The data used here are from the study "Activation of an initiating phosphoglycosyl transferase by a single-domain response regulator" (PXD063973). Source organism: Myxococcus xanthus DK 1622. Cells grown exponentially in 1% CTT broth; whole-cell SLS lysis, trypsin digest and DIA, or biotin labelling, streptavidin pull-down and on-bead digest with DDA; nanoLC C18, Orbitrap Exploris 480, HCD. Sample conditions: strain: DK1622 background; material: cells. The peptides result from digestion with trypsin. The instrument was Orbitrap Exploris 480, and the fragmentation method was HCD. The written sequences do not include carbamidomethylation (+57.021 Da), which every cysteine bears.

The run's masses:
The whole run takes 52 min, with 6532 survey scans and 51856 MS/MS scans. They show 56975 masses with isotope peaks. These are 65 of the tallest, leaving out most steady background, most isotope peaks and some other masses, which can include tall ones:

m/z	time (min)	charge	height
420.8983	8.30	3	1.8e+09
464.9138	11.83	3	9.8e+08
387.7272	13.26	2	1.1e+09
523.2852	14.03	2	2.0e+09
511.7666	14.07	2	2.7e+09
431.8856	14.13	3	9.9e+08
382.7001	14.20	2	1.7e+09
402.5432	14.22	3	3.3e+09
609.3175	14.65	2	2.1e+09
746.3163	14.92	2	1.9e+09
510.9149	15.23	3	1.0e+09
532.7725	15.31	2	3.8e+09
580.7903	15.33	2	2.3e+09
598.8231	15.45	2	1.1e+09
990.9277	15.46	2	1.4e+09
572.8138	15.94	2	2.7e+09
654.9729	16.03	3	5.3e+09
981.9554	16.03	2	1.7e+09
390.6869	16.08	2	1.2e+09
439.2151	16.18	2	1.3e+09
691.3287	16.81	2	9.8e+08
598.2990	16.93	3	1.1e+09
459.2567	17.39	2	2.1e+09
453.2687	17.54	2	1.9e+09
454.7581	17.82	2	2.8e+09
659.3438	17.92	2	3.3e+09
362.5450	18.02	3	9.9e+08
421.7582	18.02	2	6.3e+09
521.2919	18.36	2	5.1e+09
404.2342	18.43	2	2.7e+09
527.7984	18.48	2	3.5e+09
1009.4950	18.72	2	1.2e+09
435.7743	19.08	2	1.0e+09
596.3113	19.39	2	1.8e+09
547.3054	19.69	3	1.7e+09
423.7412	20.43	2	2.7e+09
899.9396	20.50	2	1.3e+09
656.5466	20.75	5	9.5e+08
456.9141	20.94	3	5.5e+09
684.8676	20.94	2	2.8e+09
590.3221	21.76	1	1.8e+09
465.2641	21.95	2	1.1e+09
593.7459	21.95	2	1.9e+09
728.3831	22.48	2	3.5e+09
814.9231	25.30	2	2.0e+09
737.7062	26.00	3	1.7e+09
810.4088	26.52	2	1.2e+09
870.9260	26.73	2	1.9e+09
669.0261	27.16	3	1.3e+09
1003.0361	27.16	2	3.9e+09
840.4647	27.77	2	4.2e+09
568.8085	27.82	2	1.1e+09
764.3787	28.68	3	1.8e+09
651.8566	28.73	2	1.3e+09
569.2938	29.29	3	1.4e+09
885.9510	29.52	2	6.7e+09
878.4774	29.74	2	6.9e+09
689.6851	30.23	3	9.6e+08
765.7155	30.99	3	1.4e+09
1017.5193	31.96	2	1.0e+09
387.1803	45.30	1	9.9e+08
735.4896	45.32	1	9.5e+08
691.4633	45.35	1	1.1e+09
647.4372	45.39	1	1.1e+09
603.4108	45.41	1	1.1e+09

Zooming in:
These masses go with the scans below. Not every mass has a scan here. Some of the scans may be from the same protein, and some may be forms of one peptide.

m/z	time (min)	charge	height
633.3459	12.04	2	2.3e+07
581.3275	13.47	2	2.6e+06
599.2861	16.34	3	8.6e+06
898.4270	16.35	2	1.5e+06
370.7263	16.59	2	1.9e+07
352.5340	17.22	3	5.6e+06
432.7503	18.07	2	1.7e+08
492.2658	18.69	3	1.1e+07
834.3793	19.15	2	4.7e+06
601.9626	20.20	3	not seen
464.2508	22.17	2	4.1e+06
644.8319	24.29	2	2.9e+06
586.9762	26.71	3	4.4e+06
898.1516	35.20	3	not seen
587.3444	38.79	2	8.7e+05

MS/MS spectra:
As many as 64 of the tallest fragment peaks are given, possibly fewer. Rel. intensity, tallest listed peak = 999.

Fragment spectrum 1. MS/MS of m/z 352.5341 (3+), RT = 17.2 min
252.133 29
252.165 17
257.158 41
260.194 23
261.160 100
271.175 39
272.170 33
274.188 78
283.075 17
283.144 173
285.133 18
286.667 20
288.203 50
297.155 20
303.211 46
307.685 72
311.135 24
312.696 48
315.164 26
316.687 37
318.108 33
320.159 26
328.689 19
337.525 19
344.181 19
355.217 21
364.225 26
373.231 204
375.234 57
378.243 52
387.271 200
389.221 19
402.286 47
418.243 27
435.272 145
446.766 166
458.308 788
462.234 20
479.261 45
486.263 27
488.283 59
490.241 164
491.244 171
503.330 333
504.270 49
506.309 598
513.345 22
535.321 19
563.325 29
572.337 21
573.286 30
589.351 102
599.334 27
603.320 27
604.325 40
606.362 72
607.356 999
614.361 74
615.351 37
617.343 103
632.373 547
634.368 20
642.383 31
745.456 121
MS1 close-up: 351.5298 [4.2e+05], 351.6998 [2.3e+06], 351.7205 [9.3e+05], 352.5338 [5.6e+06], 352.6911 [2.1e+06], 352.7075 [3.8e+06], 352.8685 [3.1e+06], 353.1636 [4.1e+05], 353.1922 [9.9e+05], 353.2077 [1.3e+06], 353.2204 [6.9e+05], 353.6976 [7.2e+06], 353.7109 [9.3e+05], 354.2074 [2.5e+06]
Matched peaks: 303.211 [y2] | 402.286 [y3] | 503.330 [y4] | 252.165 [y4++] | 632.373 [y5] | 316.687 [y5++] | 745.456 [y6] | 373.231 [y6++] | 446.766 [y7++] | 311.135 [b2] | 614.361 [y5-H2O] | 615.351 [y5-NH3] | 307.685 [y5-H2O++] | 364.225 [y6-H2O++] | 283.144 [a2] | 344.181 [internal LET] | 486.263 [internal ETVR]
Best candidate: YFLETVRK
Estimated probability: 99%
From: diguanylate cyclase (MXAN_5199, Q1D1X1)

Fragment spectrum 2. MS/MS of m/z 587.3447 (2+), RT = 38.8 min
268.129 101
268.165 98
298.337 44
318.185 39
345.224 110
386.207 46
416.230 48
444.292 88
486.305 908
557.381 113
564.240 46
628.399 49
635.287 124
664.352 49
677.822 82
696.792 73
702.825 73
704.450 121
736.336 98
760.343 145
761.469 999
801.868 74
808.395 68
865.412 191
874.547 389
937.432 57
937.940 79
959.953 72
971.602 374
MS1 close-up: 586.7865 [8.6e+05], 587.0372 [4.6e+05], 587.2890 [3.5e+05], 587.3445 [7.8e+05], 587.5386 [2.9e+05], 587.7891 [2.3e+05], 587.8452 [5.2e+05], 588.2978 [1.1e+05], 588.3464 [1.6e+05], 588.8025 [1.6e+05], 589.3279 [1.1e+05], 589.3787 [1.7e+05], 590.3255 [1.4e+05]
Matched peaks: 345.224 [y3] | 444.292 [y4] | 557.381 [y5] | 704.450 [y6] | 761.469 [y7] | 874.547 [y8] | 971.602 [y9] | 486.305 [y9++] | 268.165 [internal PLG]
Best candidate: MAPLGFLVGLR
Estimated probability: 99%
From: Acetylornithine aminotransferase (argD, P59318)

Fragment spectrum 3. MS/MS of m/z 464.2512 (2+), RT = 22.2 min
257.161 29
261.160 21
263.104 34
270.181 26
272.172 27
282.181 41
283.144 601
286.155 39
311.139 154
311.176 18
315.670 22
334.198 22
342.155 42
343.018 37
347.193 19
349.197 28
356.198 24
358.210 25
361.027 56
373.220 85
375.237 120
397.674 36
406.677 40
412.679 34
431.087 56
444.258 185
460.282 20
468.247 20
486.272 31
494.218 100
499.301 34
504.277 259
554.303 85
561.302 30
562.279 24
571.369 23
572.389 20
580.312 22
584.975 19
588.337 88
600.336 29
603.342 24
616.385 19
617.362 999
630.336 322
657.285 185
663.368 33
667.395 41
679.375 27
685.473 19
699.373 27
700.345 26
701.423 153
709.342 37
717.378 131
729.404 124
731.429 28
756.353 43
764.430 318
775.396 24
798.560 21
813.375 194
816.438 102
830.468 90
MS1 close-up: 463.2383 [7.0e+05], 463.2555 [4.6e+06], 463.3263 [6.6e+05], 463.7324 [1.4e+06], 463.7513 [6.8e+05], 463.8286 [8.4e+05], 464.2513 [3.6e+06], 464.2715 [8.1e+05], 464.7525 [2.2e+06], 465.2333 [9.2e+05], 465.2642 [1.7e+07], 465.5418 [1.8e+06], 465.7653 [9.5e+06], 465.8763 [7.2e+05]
Relative to scan 1, this peptide measures about 128.09 Da lighter. Recurring here: scan 1's b2. Shifted by that mass: scan 1's y4 to 375.237 (y3 here), y5 to 504.277 (y4 here), y6 to 617.362 (y5 here).
Matched peaks: 375.237 [y3] | 504.277 [y4] | 617.362 [y5] | 764.430 [y6] | 311.139 [b2] | 257.161 [y2-NH3] | 358.210 [y3-NH3] | 486.272 [y4-H2O] | 600.336 [y5-NH3] | 283.144 [a2] | 261.160 [internal FL]
Best candidate: YFLETVR
Estimated probability: 98%
From: diguanylate cyclase (MXAN_5199, Q1D1X1)
Apparently also in the isolation window: IGVYGMMR (2+), giving 270.181 [b3] | 494.218 [y4] | 657.285 [y5] | 756.353 [y6] | 813.375 [y7]

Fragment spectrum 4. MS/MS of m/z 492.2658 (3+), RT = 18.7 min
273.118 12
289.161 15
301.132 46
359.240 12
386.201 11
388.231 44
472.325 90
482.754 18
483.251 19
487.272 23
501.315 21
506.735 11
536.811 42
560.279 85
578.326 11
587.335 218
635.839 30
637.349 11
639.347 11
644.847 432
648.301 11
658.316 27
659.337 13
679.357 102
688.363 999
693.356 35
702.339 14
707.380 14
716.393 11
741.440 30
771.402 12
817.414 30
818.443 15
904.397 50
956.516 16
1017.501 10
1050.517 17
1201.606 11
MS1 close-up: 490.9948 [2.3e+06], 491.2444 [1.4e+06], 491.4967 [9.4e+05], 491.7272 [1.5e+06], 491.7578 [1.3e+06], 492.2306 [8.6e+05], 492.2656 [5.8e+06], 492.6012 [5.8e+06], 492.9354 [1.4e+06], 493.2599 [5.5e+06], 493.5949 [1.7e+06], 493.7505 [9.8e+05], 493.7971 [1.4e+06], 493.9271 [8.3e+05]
Matched peaks: 359.240 [y3] | 472.325 [y4] | 716.393 [y6] | 487.272 [y8++] | 536.811 [y9++] | 587.335 [y10++] | 644.847 [y11++] | 688.363 [y12++] | 956.516 [y8-NH3] | 578.326 [y10-H2O++] | 635.839 [y11-H2O++] | 679.357 [y12-H2O++]
Best candidate: VSDTVRTEDLLAR
Estimated probability: 99%
From: diguanylate cyclase (MXAN_5199, Q1D1X1)

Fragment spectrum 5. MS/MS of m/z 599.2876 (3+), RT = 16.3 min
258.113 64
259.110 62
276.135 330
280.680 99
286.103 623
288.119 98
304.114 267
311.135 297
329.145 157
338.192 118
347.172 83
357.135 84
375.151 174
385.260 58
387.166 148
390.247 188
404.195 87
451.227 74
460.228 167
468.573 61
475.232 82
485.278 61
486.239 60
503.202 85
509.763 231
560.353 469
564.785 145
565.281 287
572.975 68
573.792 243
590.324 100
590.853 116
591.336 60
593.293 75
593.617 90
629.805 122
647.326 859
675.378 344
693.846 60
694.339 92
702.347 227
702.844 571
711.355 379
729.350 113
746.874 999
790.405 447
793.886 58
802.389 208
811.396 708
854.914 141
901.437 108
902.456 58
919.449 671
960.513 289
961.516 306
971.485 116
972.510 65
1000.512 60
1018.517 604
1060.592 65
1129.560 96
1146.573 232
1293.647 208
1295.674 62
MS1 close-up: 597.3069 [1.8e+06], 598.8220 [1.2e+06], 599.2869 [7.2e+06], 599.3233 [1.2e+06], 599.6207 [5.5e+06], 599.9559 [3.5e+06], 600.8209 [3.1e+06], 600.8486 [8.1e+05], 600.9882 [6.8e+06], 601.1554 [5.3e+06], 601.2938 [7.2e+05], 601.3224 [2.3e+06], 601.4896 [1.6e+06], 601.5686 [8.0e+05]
Matched peaks: 390.247 [y3] | 560.353 [y5] | 280.680 [y5++] | 675.378 [y6] | 338.192 [y6++] | 790.405 [y7] | 919.449 [y8] | 460.228 [y8++] | 1018.517 [y9] | 509.763 [y9++] | 1146.573 [y10] | 573.792 [y10++] | 1293.647 [y11] | 647.326 [y11++] | 711.355 [y12++] | 746.874 [y13++] | 811.396 [y14++] | 854.914 [y15++] | 304.114 [b3] | 375.151 [b4] | 901.437 [y8-H2O] | 451.227 [y8-H2O++] | 1000.512 [y9-H2O] | 564.785 [y10-H2O++] | 565.281 [y10-NH3++] | 702.347 [y12-H2O++] | 702.844 [y12-NH3++] | 802.389 [y14-H2O++] | 286.103 [b3-H2O] | 593.617 [precursor-NH3+++] | 276.135 [internal QF] | 288.119 [internal SEA] | 311.135 [internal EAQ-H2O] | 329.145 [internal EAQ] | 347.172 [internal AQF] | 404.195 [internal QFQ] | 475.232 [internal AQFQ]
Best candidate: SSEAQFQVEDDGISRK
Estimated probability: 99%
From: diguanylate cyclase (MXAN_5199, Q1D1X1)

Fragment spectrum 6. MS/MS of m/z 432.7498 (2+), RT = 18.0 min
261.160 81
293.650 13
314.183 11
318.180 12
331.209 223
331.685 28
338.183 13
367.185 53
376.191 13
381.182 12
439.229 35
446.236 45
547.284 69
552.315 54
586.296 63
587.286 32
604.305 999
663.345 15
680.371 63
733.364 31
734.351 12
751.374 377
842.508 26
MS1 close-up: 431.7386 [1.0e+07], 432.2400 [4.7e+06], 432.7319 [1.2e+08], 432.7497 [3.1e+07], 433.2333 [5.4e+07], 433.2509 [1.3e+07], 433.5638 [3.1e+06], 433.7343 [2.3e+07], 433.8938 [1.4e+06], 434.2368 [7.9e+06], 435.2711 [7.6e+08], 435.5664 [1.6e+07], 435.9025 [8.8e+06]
Matched peaks: 338.183 [y2] | 439.229 [y3] | 552.315 [y4] | 680.371 [y5] | 663.345 [y5-NH3] | 331.685 [y5-H2O++]
Best candidate: ALQITYR
Estimated probability: 90%
From: Sigma 54 modulation protein (MXAN_0457, Q1DF46)
Apparently also in the isolation window: LFGTDGVR (2+), giving 261.160 [b2] | 318.180 [b3] | 331.209 [y3] | 446.236 [y4] | 547.284 [y5] | 604.305 [y6] | 751.374 [y7]

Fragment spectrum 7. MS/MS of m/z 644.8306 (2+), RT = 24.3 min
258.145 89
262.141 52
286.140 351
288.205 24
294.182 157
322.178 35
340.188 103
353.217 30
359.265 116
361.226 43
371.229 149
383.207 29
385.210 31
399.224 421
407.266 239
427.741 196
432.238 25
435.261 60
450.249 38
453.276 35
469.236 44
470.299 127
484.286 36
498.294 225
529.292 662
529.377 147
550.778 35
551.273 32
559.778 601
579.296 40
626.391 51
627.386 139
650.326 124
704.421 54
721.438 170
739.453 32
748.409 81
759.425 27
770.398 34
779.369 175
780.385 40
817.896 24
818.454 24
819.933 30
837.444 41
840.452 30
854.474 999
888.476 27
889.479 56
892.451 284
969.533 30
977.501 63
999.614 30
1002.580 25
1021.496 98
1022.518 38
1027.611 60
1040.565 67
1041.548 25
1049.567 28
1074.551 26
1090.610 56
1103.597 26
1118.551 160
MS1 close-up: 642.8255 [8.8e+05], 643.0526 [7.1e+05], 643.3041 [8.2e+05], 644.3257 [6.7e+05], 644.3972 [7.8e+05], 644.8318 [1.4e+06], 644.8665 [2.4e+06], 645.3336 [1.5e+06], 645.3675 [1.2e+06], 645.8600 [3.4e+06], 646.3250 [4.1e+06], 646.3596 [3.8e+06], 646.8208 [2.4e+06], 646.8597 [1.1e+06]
Matched peaks: 450.249 [y3] | 650.326 [y5] | 779.369 [y6] | 892.451 [y7] | 1021.496 [y8] | 1118.551 [y9] | 559.778 [y9++] | 432.238 [y3-H2O] | 550.778 [y9-H2O++] | 322.178 [internal PEL-H2O] | 340.188 [internal PEL]
Best candidate: AVPELEAEFQR
Estimated probability: 99%
From: Di-haem cytochrome-c peroxidase (MXAN_0977, Q1DDN5)

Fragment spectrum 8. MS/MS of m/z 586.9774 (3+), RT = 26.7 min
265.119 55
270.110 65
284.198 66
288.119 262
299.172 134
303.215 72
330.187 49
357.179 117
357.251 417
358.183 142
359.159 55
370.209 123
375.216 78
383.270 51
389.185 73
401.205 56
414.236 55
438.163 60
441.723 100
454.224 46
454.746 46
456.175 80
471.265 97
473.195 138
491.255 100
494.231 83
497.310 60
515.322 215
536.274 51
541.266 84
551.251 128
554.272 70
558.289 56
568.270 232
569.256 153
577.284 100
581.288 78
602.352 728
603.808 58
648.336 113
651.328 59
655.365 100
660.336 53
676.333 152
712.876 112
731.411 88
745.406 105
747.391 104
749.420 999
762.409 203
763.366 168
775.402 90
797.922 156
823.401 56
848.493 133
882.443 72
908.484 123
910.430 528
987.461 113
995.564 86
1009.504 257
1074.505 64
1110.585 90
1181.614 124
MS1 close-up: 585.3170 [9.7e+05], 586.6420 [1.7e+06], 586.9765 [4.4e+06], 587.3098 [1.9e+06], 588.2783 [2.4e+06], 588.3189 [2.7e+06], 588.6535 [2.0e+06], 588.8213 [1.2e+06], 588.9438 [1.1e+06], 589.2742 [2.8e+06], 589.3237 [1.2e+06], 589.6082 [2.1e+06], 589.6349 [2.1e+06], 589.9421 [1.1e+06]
Matched peaks: 357.251 [y3] | 515.322 [y5] | 602.352 [y6] | 749.420 [y7] | 375.216 [y7++] | 848.493 [y8] | 995.564 [y9] | 1110.585 [y10] | 1181.614 [y11] | 655.365 [y12++] | 712.876 [y13++] | 762.409 [y14++] | 797.922 [y15++] | 648.336 [b6] | 763.366 [b7] | 910.430 [b8] | 1009.504 [b9] | 497.310 [y5-H2O] | 731.411 [y7-H2O] | 882.443 [a8] | 414.236 [internal AVDK]
Best candidate: YAVDKADFVFSGTPIK picked at isotope +1
Estimated probability: 99%
From: diguanylate cyclase (MXAN_5199, Q1D1X1)

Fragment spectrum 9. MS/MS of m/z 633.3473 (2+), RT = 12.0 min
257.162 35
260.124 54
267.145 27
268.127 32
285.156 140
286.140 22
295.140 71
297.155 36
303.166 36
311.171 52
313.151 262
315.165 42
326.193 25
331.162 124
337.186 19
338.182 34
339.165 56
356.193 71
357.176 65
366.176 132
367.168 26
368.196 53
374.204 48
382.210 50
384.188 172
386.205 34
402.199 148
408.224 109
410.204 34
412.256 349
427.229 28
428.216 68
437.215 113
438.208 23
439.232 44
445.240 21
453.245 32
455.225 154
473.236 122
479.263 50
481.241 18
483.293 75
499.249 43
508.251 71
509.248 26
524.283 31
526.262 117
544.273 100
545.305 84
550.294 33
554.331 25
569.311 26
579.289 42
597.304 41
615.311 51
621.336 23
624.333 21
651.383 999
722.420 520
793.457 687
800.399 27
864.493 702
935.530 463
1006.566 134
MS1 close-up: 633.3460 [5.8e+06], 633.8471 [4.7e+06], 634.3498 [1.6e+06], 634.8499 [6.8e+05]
Matched peaks: 338.182 [y2] | 439.232 [y3] | 793.457 [y6] | 864.493 [y7] | 402.199 [b3] | 473.236 [b4] | 384.188 [b3-H2O] | 455.225 [b4-H2O] | 374.204 [a3] | 624.333 [precursor-H2O++]
Best candidate: MNRALQITYR
Estimated probability: 45%
From: Sigma 54 modulation protein (MXAN_0457, Q1DF46), if the peptide is right

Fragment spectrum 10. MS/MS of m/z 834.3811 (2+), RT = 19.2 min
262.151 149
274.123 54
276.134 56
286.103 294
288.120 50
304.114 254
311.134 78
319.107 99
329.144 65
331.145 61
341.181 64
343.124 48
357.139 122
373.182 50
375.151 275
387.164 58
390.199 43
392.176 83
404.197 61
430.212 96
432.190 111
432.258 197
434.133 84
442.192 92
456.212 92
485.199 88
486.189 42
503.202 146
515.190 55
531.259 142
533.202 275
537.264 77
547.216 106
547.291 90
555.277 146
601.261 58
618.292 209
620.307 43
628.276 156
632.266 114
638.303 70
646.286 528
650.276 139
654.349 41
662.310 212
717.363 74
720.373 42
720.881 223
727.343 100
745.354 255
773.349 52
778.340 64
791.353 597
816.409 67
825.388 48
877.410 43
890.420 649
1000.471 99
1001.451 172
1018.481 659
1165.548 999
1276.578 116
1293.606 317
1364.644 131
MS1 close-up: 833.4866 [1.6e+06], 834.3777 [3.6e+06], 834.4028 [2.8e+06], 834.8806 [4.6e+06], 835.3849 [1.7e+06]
Against scan 5, this peptide measures about 128.09 Da lighter. Shared peaks include that scan's b3 and b4. Shifted by that mass: scan 5's y3 to 262.151 (y2 here), y5 to 432.258 (y4 here), y7 to 662.310 (y6 here), y8 to 791.353 (y7 here), y9 to 890.420 (y8 here).
Matched peaks: 262.151 [y2] | 432.258 [y4] | 662.310 [y6] | 791.353 [y7] | 890.420 [y8] | 1018.481 [y9] | 1165.548 [y10] | 1293.606 [y11] | 1364.644 [y12] | 304.114 [b3] | 375.151 [b4] | 650.276 [b6] | 778.340 [b7] | 877.410 [b8] | 773.349 [y7-H2O] | 1000.471 [y9-H2O] | 1001.451 [y9-NH3] | 1276.578 [y11-NH3] | 638.303 [y11-H2O++] | 286.103 [b3-H2O] | 357.139 [b4-H2O] | 485.199 [b5-H2O] | 632.266 [b6-H2O] | 276.134 [internal QF] | 288.120 [internal SEA] | 311.134 [internal EAQ-H2O] | 329.144 [internal EAQ]
Best candidate: SSEAQFQVEDDGISR
Estimated probability: 99%
From: diguanylate cyclase (MXAN_5199, Q1D1X1)

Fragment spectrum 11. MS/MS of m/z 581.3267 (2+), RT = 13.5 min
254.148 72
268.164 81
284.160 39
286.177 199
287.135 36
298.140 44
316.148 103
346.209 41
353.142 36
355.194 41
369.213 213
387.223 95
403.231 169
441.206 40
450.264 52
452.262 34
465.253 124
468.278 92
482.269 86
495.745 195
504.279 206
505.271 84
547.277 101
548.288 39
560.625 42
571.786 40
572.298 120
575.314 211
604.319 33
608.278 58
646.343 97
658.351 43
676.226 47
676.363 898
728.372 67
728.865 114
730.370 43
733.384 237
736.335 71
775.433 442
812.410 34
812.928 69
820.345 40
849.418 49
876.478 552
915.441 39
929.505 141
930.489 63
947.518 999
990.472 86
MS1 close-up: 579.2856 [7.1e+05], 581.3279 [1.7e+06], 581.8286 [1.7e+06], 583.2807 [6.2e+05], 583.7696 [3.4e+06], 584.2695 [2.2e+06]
Matched peaks: 346.209 [y3] | 403.231 [y4] | 504.279 [y5] | 575.314 [y6] | 676.363 [y7] | 775.433 [y8] | 876.478 [y9] | 947.518 [y10] | 286.177 [b3] | 387.223 [b4] | 658.351 [y7-H2O] | 929.505 [y10-H2O] | 930.489 [y10-NH3] | 465.253 [y10-H2O++] | 268.164 [b3-H2O] | 369.213 [b4-H2O] | 468.278 [b5-H2O] | 287.135 [internal TGQ]
Best candidate: TLATVTATGQAK
Estimated probability: 99%
From: Acetylornithine aminotransferase (argD, P59318)

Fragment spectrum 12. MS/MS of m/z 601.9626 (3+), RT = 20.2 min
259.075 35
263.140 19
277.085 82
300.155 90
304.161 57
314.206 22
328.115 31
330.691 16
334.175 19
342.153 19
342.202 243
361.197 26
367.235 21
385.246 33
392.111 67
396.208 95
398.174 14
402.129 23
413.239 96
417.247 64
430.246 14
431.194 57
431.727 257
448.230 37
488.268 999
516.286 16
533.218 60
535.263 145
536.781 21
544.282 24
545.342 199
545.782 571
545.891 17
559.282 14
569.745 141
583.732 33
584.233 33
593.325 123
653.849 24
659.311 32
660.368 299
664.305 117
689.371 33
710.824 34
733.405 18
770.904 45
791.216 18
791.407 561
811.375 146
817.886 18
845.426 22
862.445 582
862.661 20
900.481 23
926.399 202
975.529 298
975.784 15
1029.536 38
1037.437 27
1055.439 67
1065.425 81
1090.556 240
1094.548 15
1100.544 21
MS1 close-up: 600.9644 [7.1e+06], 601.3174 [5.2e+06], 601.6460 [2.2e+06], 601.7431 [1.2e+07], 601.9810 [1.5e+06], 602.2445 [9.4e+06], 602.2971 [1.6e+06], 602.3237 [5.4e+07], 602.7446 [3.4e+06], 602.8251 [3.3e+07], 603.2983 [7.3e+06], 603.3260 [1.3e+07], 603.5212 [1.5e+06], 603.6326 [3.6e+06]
Matched peaks: 660.368 [y5] | 330.691 [y5++] | 791.407 [y6] | 396.208 [y6++] | 862.445 [y7] | 431.727 [y7++] | 1090.556 [y9] | 545.782 [y9++] | 263.140 [b2] | 845.426 [y7-NH3] | 536.781 [y9-H2O++] | 811.375 [y14-NH3++] | 431.194 [internal VEAM]
Best candidate: YVYGNDVEAMTRQQK picked at isotope +2
Estimated probability: 60%
From: Di-haem cytochrome-c peroxidase (MXAN_0977, Q1DDN5), if the peptide is right

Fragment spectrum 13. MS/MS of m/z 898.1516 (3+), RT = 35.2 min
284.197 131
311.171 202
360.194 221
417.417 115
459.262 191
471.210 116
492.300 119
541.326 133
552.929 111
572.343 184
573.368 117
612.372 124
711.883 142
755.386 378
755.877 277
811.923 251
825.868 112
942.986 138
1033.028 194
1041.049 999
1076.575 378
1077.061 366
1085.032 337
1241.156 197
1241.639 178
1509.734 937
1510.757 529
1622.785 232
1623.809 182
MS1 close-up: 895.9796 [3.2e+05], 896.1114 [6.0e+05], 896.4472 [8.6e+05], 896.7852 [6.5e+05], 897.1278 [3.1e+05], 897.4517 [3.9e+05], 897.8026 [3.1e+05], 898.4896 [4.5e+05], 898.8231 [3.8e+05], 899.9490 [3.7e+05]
Matched peaks: 492.300 [y4] | 1241.639 [y11] | 1509.734 [y14] | 755.386 [y14++] | 811.923 [y15++] | 942.986 [y17++] | 1041.049 [y19++] | 1076.575 [y20++] | 284.197 [b3] | 541.326 [b6] | 612.372 [b7] | 360.194 [internal PVY] | 459.262 [internal PVYV] | 572.343 [internal PVYVL]
Best candidate: VLAGSLAPVYVLPGNHDALTPDAVFR
Estimated probability: 90%
From: Metallophosphoesterase (MXAN_4514, Q1D3U1)

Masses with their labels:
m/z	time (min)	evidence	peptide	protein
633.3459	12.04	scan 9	MNRALQITYR (only a guess)	Sigma 54 modulation protein (Q1DF46), if the peptide is right
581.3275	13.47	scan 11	TLATVTATGQAK	argD
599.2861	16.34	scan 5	SSEAQFQVEDDGISRK	diguanylate cyclase (Q1D1X1)
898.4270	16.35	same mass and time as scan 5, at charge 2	SSEAQFQVEDDGISRK	diguanylate cyclase (Q1D1X1)
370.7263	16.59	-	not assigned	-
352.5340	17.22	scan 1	YFLETVRK	diguanylate cyclase (Q1D1X1)
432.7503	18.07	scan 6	ALQITYR	Sigma 54 modulation protein (Q1DF46)
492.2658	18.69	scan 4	VSDTVRTEDLLAR	diguanylate cyclase (Q1D1X1)
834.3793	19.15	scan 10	SSEAQFQVEDDGISR	diguanylate cyclase (Q1D1X1)
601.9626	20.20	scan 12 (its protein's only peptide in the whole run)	YVYGNDVEAMTRQQK picked at isotope +2 (uncertain)	Di-haem cytochrome-c peroxidase (Q1DDN5), if the peptide is right (rests on one peptide)
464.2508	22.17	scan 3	YFLETVR	diguanylate cyclase (Q1D1X1)
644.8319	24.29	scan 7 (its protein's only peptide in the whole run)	AVPELEAEFQR	Di-haem cytochrome-c peroxidase (Q1DDN5) (rests on one peptide)
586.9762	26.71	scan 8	YAVDKADFVFSGTPIK picked at isotope +1	diguanylate cyclase (Q1D1X1)
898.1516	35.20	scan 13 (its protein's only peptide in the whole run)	VLAGSLAPVYVLPGNHDALTPDAVFR	Metallophosphoesterase (Q1D3U1) (rests on one peptide)
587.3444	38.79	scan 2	MAPLGFLVGLR	argD

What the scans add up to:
- Scans 1, 3, 4, 5, 8 and 10: 6 peptides of diguanylate cyclase (MXAN_5199, Q1D1X1). These scans cover residues 56-71, 153-160, 205-217 and 244-259 of its 307 residues.
- Scans 2 and 11: 2 peptides of Acetylornithine aminotransferase (argD, P59318). These scans cover residues 158-169 and 216-226 of its 401 residues.